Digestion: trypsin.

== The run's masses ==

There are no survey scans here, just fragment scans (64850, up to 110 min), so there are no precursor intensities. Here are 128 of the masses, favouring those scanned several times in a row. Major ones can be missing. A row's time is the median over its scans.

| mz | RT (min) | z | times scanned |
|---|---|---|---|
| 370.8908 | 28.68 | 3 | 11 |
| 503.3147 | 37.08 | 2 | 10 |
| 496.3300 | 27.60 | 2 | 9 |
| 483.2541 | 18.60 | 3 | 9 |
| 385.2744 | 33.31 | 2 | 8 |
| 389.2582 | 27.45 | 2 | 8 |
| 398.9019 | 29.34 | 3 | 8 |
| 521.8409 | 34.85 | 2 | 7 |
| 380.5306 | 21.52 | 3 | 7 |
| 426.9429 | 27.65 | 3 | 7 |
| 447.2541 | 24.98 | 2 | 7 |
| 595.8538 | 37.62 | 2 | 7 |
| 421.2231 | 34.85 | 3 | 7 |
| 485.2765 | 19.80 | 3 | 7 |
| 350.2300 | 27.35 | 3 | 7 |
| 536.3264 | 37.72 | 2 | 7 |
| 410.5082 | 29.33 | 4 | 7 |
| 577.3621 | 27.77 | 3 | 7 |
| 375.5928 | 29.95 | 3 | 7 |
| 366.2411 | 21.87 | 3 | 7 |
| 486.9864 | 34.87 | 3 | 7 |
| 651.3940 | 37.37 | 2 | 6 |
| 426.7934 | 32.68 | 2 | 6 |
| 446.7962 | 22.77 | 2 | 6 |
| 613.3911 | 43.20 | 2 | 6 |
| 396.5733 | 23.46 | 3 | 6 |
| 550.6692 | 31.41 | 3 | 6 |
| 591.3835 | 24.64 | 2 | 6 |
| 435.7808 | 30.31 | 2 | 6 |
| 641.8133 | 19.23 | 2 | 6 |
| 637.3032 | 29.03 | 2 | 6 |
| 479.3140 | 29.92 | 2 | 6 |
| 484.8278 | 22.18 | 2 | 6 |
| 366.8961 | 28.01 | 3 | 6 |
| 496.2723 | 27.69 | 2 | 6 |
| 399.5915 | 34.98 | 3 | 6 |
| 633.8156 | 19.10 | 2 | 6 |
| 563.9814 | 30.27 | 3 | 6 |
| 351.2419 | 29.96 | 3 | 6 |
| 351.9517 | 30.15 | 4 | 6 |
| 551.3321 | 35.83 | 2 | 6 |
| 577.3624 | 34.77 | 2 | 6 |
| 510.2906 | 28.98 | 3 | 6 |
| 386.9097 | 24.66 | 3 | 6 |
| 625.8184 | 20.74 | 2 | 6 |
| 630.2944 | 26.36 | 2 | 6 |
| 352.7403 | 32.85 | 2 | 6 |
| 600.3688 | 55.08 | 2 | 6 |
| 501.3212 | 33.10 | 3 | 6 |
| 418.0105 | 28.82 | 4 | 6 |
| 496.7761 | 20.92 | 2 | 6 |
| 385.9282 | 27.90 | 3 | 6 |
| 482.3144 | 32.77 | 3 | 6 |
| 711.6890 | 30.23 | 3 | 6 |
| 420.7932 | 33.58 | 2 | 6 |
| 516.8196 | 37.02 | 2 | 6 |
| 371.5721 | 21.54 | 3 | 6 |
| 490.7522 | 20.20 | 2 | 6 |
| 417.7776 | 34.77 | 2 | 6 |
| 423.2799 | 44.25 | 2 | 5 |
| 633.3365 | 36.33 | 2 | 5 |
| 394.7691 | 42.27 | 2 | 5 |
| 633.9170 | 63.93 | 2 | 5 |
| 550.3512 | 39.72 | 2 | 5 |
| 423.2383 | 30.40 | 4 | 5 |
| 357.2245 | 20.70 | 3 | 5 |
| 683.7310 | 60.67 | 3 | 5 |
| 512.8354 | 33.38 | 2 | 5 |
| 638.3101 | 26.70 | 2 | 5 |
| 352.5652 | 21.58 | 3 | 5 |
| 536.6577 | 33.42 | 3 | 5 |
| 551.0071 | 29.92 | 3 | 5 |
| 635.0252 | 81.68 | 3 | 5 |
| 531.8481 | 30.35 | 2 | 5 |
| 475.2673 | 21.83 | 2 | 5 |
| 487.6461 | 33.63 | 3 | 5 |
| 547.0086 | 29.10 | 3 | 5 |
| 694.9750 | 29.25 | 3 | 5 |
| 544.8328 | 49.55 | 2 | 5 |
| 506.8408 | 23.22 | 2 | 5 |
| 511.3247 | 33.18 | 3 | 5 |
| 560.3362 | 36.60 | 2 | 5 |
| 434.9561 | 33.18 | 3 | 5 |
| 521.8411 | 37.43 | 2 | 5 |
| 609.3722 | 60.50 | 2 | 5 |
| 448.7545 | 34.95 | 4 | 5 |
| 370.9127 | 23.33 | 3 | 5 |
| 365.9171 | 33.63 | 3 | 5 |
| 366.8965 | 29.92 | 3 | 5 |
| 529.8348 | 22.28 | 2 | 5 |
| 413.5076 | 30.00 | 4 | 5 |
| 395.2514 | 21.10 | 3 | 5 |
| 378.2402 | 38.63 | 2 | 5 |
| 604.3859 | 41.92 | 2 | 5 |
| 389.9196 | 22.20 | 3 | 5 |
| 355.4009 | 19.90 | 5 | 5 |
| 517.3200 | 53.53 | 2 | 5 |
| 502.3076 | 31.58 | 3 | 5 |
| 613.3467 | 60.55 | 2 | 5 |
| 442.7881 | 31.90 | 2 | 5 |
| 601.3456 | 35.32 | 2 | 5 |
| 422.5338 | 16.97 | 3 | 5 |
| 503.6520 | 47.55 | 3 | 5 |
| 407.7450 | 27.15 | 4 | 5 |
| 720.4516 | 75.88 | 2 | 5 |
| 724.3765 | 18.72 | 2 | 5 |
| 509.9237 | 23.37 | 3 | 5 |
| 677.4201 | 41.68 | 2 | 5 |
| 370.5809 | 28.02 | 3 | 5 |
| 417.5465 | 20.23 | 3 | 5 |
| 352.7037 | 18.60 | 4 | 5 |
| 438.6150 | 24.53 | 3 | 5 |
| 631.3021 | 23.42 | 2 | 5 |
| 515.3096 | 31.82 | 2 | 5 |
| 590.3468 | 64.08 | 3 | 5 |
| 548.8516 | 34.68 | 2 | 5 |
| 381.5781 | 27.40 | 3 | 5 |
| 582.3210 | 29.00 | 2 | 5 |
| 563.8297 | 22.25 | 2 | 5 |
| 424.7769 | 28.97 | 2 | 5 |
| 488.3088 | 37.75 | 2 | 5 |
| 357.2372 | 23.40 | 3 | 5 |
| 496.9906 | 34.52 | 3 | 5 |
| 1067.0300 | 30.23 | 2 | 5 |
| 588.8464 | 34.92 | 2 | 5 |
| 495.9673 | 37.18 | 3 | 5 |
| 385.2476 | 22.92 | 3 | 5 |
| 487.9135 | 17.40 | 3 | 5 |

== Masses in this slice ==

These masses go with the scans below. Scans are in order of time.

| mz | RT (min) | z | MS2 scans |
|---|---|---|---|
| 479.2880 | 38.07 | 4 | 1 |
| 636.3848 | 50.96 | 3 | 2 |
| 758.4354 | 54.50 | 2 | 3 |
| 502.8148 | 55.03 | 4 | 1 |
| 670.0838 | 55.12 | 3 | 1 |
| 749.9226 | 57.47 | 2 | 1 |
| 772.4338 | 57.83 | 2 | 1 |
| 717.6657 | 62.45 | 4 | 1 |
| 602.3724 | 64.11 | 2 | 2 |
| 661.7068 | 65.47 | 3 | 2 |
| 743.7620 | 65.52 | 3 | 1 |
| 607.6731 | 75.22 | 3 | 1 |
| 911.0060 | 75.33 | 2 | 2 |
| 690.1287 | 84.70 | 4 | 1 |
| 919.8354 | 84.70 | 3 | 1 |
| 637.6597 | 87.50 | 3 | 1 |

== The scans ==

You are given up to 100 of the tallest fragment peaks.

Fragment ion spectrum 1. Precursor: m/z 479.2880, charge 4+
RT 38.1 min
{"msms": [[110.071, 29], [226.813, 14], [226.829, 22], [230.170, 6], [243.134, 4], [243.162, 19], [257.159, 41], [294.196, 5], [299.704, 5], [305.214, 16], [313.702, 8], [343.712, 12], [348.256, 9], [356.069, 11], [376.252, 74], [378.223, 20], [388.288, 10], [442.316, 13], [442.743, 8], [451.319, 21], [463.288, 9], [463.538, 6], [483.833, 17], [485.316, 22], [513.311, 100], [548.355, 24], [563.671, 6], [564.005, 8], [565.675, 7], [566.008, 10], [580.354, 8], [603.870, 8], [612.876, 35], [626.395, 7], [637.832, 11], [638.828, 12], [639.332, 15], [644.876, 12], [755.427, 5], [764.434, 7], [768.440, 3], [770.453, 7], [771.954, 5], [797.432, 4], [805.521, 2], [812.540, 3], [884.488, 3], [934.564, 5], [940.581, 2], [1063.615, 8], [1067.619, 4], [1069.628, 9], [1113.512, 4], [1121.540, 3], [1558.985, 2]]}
Ranking:
- [+304.2071]-AHIEEM[+15.9949]K[+304.2071]K[+304.2071] - firm, 99%
Marked peaks:
- 110.071: Imm-H
- 243.134: int IE
- 257.159: b2^2
- 305.214: cleaved tag
- 313.702: b3^2
- 348.256: a1
- 376.252: b1
- 378.223: b4^2
- 442.316: y2^2
- 442.743: b5^2
- 451.319: y1
- 463.288: parent-CH4SO^4
- 463.538: parent-CH4SO^4+i
- 485.316: a2
- 513.311: b2
- 548.355: y4-CH4SO^2
- 580.354: y4^2
- 612.876: y5-CH4SO^2
- 626.395: b3
- 644.876: y5^2
- 884.488: b5

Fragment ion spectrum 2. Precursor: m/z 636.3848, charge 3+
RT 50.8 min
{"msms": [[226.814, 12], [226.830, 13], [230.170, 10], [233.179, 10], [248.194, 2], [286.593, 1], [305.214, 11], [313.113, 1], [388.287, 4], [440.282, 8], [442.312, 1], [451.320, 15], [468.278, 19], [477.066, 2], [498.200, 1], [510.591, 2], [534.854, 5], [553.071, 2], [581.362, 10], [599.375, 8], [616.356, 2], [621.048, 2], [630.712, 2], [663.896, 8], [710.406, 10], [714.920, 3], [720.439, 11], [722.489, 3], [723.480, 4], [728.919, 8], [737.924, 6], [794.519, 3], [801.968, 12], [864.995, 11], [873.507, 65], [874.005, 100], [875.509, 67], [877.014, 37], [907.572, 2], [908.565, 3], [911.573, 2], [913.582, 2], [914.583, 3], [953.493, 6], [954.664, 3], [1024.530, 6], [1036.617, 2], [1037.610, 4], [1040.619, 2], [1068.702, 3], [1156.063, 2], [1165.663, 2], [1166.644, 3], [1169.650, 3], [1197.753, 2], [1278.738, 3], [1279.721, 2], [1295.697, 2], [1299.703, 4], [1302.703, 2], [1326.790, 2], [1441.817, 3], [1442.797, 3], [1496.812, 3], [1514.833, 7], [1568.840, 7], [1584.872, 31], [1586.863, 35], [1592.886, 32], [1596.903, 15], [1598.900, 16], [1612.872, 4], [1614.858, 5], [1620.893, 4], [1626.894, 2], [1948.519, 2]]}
Ranking:
- [+304.2071]-YLEENAK[+304.2071]K[+304.2071] - firm, 99%
Marked peaks:
- 305.214: cleaved tag
- 440.282: a1
- 442.312: y2^2
- 451.320: y1
- 468.278: b1
- 534.854: y4^2
- 581.362: b2
- 599.375: y5^2
- 630.712: parent-NH3^3
- 663.896: y6^2
- 710.406: b3
- 720.439: y7^2
- 728.919: b7^2
- 953.493: b5
- 954.664: y3
- 1024.530: b6
- 1068.702: y4
- 1197.753: y5
- 1326.790: y6

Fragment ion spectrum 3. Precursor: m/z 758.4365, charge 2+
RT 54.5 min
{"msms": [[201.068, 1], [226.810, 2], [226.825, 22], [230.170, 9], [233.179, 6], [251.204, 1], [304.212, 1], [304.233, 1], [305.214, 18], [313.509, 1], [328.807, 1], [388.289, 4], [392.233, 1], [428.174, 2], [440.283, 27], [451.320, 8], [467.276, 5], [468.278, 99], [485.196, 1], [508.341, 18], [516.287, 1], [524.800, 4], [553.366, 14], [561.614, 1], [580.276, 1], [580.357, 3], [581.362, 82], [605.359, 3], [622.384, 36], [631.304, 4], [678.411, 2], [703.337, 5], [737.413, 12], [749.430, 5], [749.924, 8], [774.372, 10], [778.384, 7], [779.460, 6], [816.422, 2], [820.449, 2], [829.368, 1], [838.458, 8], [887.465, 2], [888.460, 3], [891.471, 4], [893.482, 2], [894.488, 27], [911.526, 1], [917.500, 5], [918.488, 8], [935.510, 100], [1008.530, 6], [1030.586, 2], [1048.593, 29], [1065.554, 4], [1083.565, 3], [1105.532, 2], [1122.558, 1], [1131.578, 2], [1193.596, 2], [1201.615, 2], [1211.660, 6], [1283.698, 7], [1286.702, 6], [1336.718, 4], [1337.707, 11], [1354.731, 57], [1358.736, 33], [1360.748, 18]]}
Ranking:
- [+304.2071]-YLPTDNGK[+304.2071] - firm, 99%
Marked peaks:
- 305.214: cleaved tag
- 428.174: int PTDN
- 440.283: a1
- 451.320: y1
- 468.278: b1
- 485.196: int PTDNG
- 508.341: y2
- 516.287: y7-NH3^2
- 524.800: y7^2
- 553.366: a2
- 581.362: b2
- 605.359: y3-NH3
- 622.384: y3
- 678.411: b3
- 737.413: y4
- 749.430: parent-H2O^2
- 749.924: parent-NH3^2
- 779.460: b4
- 820.449: y5-H2O
- 838.458: y5
- 894.488: b5
- 917.500: y6-H2O
- 918.488: y6-NH3
- 935.510: y6
- 1008.530: b6
- 1030.586: y7-H2O
- 1048.593: y7
- 1065.554: b7

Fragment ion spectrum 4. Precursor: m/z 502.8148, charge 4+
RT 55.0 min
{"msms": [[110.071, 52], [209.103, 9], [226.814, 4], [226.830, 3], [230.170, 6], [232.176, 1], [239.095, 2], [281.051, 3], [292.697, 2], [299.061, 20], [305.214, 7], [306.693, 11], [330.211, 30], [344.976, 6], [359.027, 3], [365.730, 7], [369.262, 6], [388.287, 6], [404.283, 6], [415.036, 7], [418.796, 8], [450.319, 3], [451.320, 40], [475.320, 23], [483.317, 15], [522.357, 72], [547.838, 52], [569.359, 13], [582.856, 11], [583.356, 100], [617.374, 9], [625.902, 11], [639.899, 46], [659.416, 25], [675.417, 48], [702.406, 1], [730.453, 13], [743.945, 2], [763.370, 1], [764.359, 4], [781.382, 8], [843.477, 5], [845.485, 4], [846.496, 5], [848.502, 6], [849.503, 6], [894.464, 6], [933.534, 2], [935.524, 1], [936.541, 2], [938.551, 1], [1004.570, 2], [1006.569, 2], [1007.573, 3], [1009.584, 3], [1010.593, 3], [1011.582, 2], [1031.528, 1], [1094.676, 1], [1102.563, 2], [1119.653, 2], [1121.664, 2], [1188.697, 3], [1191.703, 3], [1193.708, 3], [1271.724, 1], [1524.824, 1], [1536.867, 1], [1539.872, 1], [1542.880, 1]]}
Ranking:
- [+304.2071]-K[+304.2071]VEEAIAHAK[+304.2071] - firm, 99%
Marked peaks:
- 110.071: Imm-H
- 209.103: int AH
- 305.214: cleaved tag
- 330.211: y3^2
- 365.730: y4^2
- 369.262: b1^2
- 418.796: b2^2
- 451.320: y1
- 483.317: b3^2
- 522.357: y2
- 547.838: b4^2
- 583.356: b5^2
- 639.899: b6^2
- 659.416: y3
- 675.417: b7^2
- 730.453: y4
- 743.945: b8^2
- 1094.676: b4
- 1271.724: y9

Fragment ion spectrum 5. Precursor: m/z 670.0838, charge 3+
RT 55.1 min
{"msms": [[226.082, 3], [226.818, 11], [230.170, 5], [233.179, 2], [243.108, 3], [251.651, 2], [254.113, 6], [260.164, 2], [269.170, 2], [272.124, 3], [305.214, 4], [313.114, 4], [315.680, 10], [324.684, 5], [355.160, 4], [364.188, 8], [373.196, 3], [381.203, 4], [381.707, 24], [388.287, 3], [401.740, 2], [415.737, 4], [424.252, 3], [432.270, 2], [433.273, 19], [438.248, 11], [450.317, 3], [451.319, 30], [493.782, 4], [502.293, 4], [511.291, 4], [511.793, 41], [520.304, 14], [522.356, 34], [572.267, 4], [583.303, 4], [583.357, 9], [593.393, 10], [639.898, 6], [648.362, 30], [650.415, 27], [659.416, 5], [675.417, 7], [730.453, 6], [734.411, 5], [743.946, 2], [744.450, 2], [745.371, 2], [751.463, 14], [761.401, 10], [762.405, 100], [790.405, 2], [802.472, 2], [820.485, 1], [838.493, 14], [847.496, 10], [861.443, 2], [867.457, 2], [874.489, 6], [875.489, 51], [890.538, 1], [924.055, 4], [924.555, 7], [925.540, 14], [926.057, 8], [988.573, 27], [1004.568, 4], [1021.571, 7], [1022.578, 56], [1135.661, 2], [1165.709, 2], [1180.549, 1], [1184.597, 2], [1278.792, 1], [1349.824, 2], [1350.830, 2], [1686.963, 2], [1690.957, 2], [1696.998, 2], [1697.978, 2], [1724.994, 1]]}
Same neutral mass as scan 4, in a different charge state and at about the same time. Shared peaks include scan 4's b5^2, b6^2, b7^2, b8^2, y1, y2, y3 and y4.
Ranking:
- [+304.2071]-K[+304.2071]VEEAIAHAK[+304.2071] - good, 90%
Marked peaks:
- 305.214: cleaved tag
- 451.319: y1
- 522.356: y2
- 583.357: b5^2
- 639.898: b6^2
- 659.416: y3
- 675.417: b7^2
- 730.453: y4
- 743.946: b8^2
- 744.450: b8^2+i
- 1165.709: b5
- 1278.792: b6
- 1349.824: b7
- 1350.830: b7+i
Looks chimeric with: [+304.2071]-GASQNIIPSSTGAAK[+304.2071] (3+, m/z 670.72): b2 433.273, b3 520.304, y3 593.393, b4 648.362, y4 650.415, y5 751.463, b5 762.405, y6 838.493, b6 875.489, b7 988.573, y8 1022.578, y9 1135.661

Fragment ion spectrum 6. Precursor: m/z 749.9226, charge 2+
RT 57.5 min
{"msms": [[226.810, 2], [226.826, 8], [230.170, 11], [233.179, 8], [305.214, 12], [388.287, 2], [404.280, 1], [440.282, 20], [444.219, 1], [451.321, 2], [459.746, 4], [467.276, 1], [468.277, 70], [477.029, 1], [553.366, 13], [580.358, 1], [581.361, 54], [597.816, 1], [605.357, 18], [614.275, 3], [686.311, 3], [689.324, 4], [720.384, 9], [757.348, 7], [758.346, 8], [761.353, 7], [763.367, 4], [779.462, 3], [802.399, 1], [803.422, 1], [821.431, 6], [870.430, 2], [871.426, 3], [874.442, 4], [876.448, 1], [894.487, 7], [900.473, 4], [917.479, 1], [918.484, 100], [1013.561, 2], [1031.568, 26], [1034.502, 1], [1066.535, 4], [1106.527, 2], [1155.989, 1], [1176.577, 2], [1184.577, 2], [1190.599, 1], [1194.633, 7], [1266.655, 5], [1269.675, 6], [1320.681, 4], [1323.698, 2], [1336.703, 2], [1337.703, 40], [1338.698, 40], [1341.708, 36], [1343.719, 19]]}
Compared with scan 3, the neutral mass is about 17.03 Da lighter. Shared peaks include scan 3's b1, b2, b4, b5 and y1. Moved by the same mass: scan 3's y3 to 605.357, y4 to 720.384, y5 to 821.431, y6 to 918.484, y7 to 1031.568.
Ranking:
- [+304.2071]-YLPTDN[-17.0265]GK[+304.2071] - fair, 75%
Marked peaks:
- 305.214: cleaved tag
- 440.282: a1
- 451.321: y1
- 459.746: y6^2
- 468.277: b1
- 553.366: a2
- 581.361: b2
- 605.357: y3
- 720.384: y4
- 779.462: b4
- 803.422: y5-H2O
- 821.431: y5
- 894.487: b5
- 900.473: y6-H2O
- 918.484: y6
- 1013.561: y7-H2O
- 1031.568: y7

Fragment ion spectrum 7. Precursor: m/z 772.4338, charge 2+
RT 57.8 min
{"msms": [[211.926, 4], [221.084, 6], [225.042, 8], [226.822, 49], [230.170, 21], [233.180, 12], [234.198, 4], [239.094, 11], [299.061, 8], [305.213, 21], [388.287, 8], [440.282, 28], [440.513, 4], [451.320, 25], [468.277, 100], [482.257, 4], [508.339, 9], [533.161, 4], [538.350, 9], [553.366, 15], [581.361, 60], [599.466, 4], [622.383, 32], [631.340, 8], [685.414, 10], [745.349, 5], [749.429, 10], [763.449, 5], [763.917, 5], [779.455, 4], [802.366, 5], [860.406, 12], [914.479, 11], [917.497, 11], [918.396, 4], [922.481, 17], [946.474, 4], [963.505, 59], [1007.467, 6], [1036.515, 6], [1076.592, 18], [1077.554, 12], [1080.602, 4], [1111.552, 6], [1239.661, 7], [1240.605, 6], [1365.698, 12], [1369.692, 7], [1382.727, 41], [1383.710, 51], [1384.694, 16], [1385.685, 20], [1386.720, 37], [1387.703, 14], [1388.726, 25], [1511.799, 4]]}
Against scan 3, this peptide measures about 27.99 Da heavier. Recurring here: that scan's b1, b2, y1, y2 and y3. Moved by the same mass: scan 3's b5 to 922.481, y6 to 963.505, y7 to 1076.592.
Ranking:
- [+304.2071]-YLPT[+27.9949]DNGK[+304.2071] - fair, 75%
Marked peaks:
- 305.213: cleaved tag
- 440.282: a1
- 451.320: y1
- 468.277: b1
- 482.257: y6^2
- 508.339: y2
- 553.366: a2
- 581.361: b2
- 622.383: y3
- 763.917: parent-NH3^2
- 922.481: b5
- 946.474: y6-NH3
- 963.505: y6
- 1076.592: y7

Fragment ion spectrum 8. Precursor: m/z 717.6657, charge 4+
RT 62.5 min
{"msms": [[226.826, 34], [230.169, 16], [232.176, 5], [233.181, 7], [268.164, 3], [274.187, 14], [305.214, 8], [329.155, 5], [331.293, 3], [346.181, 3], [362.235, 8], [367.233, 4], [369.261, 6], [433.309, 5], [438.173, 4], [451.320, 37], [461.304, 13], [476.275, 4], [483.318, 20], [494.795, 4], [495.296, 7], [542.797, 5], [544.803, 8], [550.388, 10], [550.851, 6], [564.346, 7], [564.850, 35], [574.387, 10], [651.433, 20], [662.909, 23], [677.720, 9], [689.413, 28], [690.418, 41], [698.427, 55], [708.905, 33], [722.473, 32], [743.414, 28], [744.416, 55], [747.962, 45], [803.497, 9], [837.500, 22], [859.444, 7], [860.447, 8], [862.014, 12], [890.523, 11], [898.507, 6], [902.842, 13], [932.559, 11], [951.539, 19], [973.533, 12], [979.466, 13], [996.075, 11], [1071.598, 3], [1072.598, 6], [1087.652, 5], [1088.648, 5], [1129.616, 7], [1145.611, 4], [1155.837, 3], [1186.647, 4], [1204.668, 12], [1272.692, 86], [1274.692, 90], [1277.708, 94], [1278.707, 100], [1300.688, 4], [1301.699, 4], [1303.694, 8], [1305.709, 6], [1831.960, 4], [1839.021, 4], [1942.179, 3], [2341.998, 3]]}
Ranking:
- [+304.2071]-K[+304.2071]VEYPVAVVEGHNN[+0.9840]ATVK[+304.2071] - firm, 98%
Marked peaks:
- 268.164: int PVA
- 305.214: cleaved tag
- 367.233: int PVAV
- 369.261: b1^2
- 433.309: y1-H2O
- 438.173: int EGHN
- 451.320: y1
- 476.275: y6^2
- 483.318: b3^2
- 544.803: y7^2
- 550.388: y2
- 564.850: b4^2
- 651.433: y3
- 662.909: b6^2
- 677.720: b13^3
- 698.427: b7^2
- 722.473: y4
- 747.962: b8^2
- 837.500: y5
- 862.014: b10^2
- 890.523: b11^2
- 951.539: y6
- 1145.611: y8

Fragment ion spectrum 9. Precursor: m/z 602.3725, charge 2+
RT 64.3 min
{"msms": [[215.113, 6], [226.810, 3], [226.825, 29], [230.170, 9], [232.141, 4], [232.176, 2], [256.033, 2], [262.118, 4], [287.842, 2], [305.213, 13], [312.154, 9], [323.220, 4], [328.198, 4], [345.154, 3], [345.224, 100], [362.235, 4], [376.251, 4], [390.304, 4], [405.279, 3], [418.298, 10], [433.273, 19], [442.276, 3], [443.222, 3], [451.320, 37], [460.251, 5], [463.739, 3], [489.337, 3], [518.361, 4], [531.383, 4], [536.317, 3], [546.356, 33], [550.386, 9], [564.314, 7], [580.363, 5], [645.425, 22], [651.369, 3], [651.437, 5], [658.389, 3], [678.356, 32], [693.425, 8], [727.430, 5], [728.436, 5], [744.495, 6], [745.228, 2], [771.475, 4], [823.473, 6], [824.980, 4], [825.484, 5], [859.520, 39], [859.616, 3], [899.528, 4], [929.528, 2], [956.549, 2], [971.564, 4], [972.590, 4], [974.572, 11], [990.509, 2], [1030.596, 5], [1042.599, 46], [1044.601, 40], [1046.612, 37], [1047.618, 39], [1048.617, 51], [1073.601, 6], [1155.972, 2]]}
Ranking:
- [+304.2071]-GAIVVDLGR - firm, 99%
Marked peaks:
- 215.113: y2-NH3
- 232.141: y2
- 305.213: cleaved tag
- 328.198: y3-NH3
- 345.224: y3
- 362.235: b1
- 405.279: a2
- 433.273: b2
- 443.222: y4-NH3
- 460.251: y4
- 518.361: a3
- 546.356: b3
- 645.425: b4
- 658.389: y6
- 744.495: b5
- 771.475: y7
- 825.484: y8-NH3
- 859.520: b6
Looks chimeric with: [+304.2071]-AGMNPVDYTVK[+304.2071] (3+, m/z 601.67): y1 451.320, y2 550.386, b3 564.314, y3 651.437, b4 678.356, y5 929.528

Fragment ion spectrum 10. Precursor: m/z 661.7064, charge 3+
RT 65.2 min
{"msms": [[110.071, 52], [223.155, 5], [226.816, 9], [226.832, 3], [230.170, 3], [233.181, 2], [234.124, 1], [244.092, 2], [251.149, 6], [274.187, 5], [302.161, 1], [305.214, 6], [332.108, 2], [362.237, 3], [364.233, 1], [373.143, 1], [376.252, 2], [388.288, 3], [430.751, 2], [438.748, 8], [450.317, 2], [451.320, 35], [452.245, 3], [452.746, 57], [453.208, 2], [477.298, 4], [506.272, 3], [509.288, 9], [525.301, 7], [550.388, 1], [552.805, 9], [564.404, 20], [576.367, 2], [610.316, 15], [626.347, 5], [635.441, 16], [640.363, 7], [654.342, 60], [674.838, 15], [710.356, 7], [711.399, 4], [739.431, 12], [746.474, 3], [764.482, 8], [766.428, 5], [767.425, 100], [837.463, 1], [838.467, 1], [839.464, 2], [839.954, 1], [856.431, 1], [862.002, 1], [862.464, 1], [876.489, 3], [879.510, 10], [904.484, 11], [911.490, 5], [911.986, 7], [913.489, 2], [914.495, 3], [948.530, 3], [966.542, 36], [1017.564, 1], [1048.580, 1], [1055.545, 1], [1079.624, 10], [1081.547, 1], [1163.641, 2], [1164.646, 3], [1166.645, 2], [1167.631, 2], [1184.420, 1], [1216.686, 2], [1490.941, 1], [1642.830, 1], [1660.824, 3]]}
Ranking:
- [+304.2071]-GYEIHISDEALK[+304.2071] - firm, 99%
Marked peaks:
- 110.071: Imm-H
- 223.155: int IH-CO
- 251.149: int IH
- 305.214: cleaved tag
- 332.108: int SDE
- 362.237: b1
- 364.233: int IHI
- 451.320: y1
- 452.746: b5^2
- 453.208: int HISD
- 509.288: b6^2
- 525.301: b2
- 552.805: b7^2
- 564.404: y2
- 610.316: b8^2
- 626.347: a3
- 635.441: y3
- 654.342: b3
- 674.838: b9^2
- 710.356: b10^2
- 739.431: a4
- 746.474: y4-H2O
- 764.482: y4
- 767.425: b4
- 876.489: a5
- 879.510: y5
- 904.484: b5
- 948.530: y6-H2O
- 966.542: y6
- 1017.564: b6
- 1079.624: y7
- 1216.686: y8

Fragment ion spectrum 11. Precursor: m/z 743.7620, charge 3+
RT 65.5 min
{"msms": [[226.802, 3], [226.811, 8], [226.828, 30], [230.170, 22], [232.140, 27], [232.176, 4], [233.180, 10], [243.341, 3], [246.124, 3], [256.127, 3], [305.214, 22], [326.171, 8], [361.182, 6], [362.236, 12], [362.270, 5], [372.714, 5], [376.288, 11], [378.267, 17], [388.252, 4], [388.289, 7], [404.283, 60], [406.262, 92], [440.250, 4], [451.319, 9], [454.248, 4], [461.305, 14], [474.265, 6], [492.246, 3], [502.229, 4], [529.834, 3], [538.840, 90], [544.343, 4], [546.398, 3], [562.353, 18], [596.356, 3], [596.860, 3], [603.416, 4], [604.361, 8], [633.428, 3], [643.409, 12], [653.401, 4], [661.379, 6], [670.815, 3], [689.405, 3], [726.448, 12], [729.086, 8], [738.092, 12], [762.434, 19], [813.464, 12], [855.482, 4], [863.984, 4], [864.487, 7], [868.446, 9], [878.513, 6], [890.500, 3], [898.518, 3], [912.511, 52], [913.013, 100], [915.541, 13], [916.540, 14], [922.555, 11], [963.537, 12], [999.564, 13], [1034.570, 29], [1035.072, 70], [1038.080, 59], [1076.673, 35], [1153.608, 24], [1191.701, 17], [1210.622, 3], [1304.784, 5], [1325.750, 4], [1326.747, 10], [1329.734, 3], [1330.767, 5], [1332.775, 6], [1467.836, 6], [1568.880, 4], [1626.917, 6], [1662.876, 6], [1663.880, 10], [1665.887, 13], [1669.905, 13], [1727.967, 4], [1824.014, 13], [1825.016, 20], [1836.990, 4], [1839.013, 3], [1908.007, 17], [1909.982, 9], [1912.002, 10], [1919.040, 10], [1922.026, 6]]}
Ranking:
- [+304.2071]-TPTGTYIDGIK[+304.2071]LEGR - firm, 99%
Marked peaks:
- 232.140: y2
- 256.127: int PTG
- 305.214: cleaved tag
- 361.182: y3
- 378.267: a1
- 406.262: b1
- 474.265: y4
- 529.834: y7-H2O^2
- 538.840: y7^2
- 596.356: y8^2
- 596.860: y8^2+i
- 603.416: int GIK[+304.2071]
- 604.361: b3
- 661.379: b4
- 738.092: parent-NH3^3
- 762.434: b5
- 813.464: y12^2
- 863.984: y13^2
- 864.487: y13^2+i
- 878.513: b11^2
- 912.511: y14^2
- 913.013: y14^2+i
- 999.564: b13^2
- 1076.673: y7
- 1153.608: b8
- 1191.701: y8
- 1210.622: b9
- 1304.784: y9
- 1467.836: y10
- 1568.880: y11
- 1824.014: y14
- 1825.016: y14+i

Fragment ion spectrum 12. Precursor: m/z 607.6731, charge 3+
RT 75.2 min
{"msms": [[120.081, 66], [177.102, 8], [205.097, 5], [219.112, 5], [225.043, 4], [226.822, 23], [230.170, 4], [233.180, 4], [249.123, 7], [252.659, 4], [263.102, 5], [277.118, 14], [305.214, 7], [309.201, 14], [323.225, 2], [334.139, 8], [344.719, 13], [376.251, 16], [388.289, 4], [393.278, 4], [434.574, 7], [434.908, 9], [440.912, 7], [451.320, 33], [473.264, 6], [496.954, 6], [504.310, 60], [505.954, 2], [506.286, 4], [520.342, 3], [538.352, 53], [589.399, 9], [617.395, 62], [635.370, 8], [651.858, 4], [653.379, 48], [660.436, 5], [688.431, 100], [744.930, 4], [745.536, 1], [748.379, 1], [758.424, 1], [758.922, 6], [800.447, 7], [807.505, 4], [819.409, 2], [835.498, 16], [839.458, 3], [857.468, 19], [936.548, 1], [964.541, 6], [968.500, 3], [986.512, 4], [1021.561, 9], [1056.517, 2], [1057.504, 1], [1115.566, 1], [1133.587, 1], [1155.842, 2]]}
Ranking:
- [+304.2071]-AQLAFEGFDSK[+304.2071] - firm, 99%
Marked peaks:
- 120.081: Imm-F
- 177.102: int GF-CO
- 205.097: int GF
- 219.112: int AF
- 249.123: int FE-CO
- 263.102: int FD
- 277.118: int FE
- 305.214: cleaved tag
- 334.139: int FEG
- 376.251: b1
- 451.320: y1
- 504.310: b2
- 520.342: y2-H2O
- 538.352: y2
- 589.399: a3
- 617.395: b3
- 635.370: y3-H2O
- 653.379: y3
- 660.436: a4
- 688.431: b4
- 800.447: y4
- 807.505: a5
- 835.498: b5
- 839.458: y5-H2O
- 857.468: y5
- 936.548: a6
- 964.541: b6
- 968.500: y6-H2O
- 986.512: y6
- 1021.561: b7
- 1115.566: y7-H2O
- 1133.587: y7

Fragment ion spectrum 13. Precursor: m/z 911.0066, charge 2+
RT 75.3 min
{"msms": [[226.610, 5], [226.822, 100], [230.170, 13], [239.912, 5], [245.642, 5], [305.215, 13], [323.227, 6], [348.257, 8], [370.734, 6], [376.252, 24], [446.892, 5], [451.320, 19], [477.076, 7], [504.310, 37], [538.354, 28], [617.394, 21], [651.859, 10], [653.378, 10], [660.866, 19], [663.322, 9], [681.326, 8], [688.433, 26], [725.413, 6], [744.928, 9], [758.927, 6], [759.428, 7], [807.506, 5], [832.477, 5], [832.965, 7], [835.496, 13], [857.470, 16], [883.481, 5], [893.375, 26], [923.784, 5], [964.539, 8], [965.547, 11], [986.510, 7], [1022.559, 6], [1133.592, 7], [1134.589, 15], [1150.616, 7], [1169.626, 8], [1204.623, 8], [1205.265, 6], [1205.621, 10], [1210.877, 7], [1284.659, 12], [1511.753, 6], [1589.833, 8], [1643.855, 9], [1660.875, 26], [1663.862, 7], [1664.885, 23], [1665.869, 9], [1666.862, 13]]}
Same neutral mass as scan 12, at another charge and at about the same time. The peaks in common include scan 12's b5, b6, y1, y2, y3, y5, y6 and y7.
Ranking:
- [+304.2071]-AQLAFEGFDSK[+304.2071] - firm, 99%
Marked peaks:
- 305.215: cleaved tag
- 348.257: a1
- 376.252: b1
- 451.320: y1
- 504.310: b2
- 538.354: y2
- 617.394: b3
- 653.378: y3
- 688.433: b4
- 807.506: a5
- 835.496: b5
- 857.470: y5
- 964.539: b6
- 986.510: y6
- 1133.592: y7
- 1150.616: b8-H2O
- 1204.623: y8
- 1205.621: y8+i

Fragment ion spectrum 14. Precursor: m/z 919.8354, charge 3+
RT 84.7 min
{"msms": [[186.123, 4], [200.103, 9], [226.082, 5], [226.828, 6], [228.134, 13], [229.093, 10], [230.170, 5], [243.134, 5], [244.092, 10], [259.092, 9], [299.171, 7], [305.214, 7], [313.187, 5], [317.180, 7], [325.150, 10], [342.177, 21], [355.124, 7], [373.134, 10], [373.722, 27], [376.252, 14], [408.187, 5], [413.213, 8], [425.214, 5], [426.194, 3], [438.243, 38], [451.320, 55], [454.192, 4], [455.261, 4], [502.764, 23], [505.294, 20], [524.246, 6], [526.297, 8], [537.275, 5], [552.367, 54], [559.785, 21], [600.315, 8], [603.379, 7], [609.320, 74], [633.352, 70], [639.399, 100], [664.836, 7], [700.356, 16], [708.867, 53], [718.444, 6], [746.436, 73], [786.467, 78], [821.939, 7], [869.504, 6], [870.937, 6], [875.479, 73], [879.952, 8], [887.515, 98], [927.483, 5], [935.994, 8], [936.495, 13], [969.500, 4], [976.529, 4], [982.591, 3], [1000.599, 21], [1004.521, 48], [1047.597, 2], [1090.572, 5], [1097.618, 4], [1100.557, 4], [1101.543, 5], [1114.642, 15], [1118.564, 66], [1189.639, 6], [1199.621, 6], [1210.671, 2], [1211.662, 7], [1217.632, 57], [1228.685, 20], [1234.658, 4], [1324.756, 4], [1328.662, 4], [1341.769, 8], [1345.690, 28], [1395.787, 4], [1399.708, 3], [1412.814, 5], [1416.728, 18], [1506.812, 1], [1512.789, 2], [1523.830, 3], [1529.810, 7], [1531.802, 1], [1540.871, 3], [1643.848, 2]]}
Ranking:
- [+304.2071]-AEQLEENVQALNNLTFSTK[+304.2071] - firm, 99%
Marked peaks:
- 200.103: int QA
- 226.082: int EN-H2O
- 228.134: int VQ
- 229.093: int NN
- 243.134: int LE
- 244.092: int EN
- 259.092: int EE
- 299.171: int VQA
- 305.214: cleaved tag
- 313.187: int QAL
- 342.177: int NVQ
- 355.124: int EEN-H2O
- 373.134: int EEN
- 376.252: b1
- 413.213: int NVQA
- 451.320: y1
- 455.261: int LNNL
- 505.294: b2
- 552.367: y2
- 633.352: b3
- 639.399: y3
- 718.444: a4
- 746.436: b4
- 786.467: y4
- 869.504: y5-H2O
- 875.479: b5
- 887.515: y5
- 976.529: a6
- 982.591: y6-H2O
- 1000.599: y6
- 1004.521: b6
- 1090.572: a7
- 1097.618: y7-NH3
- 1100.557: b7-H2O
- 1101.543: b7-NH3
- 1114.642: y7
- 1118.564: b7
- 1189.639: a8
- 1199.621: b8-H2O
- 1210.671: y8-H2O
- 1211.662: y8-NH3
- 1217.632: b8
- 1228.685: y8
- 1328.662: b9-NH3
- 1341.769: y9
- 1345.690: b9
- 1395.787: y10-NH3
- 1399.708: b10-NH3
- 1412.814: y10
- 1416.728: b10
- 1512.789: b11-NH3
- 1523.830: y11-NH3
- 1529.810: b11
- 1540.871: y11
- 1643.848: b12

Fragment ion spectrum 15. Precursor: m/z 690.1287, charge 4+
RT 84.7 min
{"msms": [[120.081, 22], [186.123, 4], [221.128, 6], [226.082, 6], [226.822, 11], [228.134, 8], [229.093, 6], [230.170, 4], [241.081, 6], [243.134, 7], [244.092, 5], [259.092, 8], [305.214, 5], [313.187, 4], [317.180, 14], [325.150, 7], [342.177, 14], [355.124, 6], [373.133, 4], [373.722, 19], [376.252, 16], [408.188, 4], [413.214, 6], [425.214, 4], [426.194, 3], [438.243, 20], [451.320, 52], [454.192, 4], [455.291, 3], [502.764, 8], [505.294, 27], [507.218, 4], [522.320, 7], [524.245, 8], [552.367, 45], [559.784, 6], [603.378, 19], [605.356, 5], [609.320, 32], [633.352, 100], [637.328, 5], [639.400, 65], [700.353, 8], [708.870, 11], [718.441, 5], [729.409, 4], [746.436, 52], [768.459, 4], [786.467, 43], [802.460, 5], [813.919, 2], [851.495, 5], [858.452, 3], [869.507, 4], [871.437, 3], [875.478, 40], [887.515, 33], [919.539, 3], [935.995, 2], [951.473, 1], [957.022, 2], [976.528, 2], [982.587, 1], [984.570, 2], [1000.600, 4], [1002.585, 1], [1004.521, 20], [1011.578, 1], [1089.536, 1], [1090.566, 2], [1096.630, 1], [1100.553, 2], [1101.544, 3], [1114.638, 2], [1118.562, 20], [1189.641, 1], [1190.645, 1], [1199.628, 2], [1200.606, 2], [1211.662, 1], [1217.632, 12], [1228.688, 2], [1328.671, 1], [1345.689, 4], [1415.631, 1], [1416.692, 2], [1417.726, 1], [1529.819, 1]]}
The same neutral mass as scan 14, at another charge and at about the same time. Shared peaks include scan 14's y1, y2, y3, y4, y5, y6, y7 and y8.
Ranking:
- [+304.2071]-AEQLEENVQALNNLTFSTK[+304.2071] - firm, 99%
Marked peaks:
- 120.081: Imm-F
- 226.082: int EN-H2O
- 228.134: int VQ
- 229.093: int NN
- 241.081: int EE-H2O
- 243.134: int LE
- 244.092: int EN
- 259.092: int EE
- 305.214: cleaved tag
- 313.187: int QAL
- 342.177: int NVQ
- 355.124: int EEN-H2O
- 373.133: int EEN
- 376.252: b1
- 413.214: int NVQA
- 451.320: y1
- 505.294: b2
- 552.367: y2
- 605.356: a3
- 633.352: b3
- 639.400: y3
- 718.441: a4
- 729.409: b4-NH3
- 746.436: b4
- 768.459: y4-H2O
- 786.467: y4
- 858.452: b5-NH3
- 869.507: y5-H2O
- 875.478: b5
- 887.515: y5
- 976.528: a6
- 982.587: y6-H2O
- 1000.600: y6
- 1004.521: b6
- 1090.566: a7
- 1096.630: y7-H2O
- 1100.553: b7-H2O
- 1101.544: b7-NH3
- 1114.638: y7
- 1118.562: b7
- 1189.641: a8
- 1190.645: a8+i
- 1199.628: b8-H2O
- 1200.606: b8-NH3
- 1211.662: y8-NH3
- 1217.632: b8
- 1228.688: y8
- 1328.671: b9-NH3
- 1345.689: b9
- 1529.819: b11

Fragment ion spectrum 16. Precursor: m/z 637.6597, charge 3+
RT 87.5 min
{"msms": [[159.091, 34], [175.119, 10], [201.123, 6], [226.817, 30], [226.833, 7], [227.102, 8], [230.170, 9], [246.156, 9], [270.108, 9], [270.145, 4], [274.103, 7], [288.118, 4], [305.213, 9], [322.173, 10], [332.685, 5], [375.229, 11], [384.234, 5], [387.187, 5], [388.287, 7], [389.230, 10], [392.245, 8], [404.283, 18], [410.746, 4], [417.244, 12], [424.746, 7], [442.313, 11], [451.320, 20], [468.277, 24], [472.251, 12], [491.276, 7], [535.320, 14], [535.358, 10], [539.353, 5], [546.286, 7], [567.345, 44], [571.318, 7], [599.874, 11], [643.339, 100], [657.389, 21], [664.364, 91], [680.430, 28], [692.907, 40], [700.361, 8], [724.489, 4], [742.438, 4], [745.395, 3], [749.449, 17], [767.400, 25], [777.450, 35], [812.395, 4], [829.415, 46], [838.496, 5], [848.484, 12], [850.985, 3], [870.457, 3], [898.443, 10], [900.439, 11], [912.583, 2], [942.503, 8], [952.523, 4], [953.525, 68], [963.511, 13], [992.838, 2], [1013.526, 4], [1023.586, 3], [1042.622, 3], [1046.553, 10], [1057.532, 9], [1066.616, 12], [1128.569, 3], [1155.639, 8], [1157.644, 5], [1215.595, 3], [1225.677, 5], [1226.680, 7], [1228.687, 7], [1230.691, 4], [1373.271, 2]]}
Ranking:
- [+304.2071]-SPFMMLAEEVPEAR - good, 90%
Marked peaks:
- 175.119: y1
- 246.156: y2
- 305.213: cleaved tag
- 392.245: b1
- 472.251: y4
- 571.318: y5
- 700.361: y6
- 767.400: b4
- 870.457: a5
- 898.443: b5
- 900.439: y8
- 1013.526: y9

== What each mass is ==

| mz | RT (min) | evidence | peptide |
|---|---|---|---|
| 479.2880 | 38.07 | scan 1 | [+304.2071]-AHIEEM[+15.9949]K[+304.2071]K[+304.2071] |
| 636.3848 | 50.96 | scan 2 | [+304.2071]-YLEENAK[+304.2071]K[+304.2071] |
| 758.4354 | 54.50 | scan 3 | [+304.2071]-YLPTDNGK[+304.2071] |
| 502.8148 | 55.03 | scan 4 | [+304.2071]-K[+304.2071]VEEAIAHAK[+304.2071] |
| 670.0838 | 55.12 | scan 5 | [+304.2071]-K[+304.2071]VEEAIAHAK[+304.2071] |
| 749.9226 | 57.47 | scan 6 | [+304.2071]-YLPTDN[-17.0265]GK[+304.2071] (uncertain) |
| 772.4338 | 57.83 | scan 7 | [+304.2071]-YLPT[+27.9949]DNGK[+304.2071] (uncertain) |
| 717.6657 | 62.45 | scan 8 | [+304.2071]-K[+304.2071]VEYPVAVVEGHNN[+0.9840]ATVK[+304.2071] |
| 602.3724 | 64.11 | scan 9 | [+304.2071]-GAIVVDLGR |
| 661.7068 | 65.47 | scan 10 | [+304.2071]-GYEIHISDEALK[+304.2071] |
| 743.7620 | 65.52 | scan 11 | [+304.2071]-TPTGTYIDGIK[+304.2071]LEGR |
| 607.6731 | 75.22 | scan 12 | [+304.2071]-AQLAFEGFDSK[+304.2071] |
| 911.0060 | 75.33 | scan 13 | [+304.2071]-AQLAFEGFDSK[+304.2071] |
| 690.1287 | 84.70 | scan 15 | [+304.2071]-AEQLEENVQALNNLTFSTK[+304.2071] |
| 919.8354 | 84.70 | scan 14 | [+304.2071]-AEQLEENVQALNNLTFSTK[+304.2071] |
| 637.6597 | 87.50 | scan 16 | [+304.2071]-SPFMMLAEEVPEAR |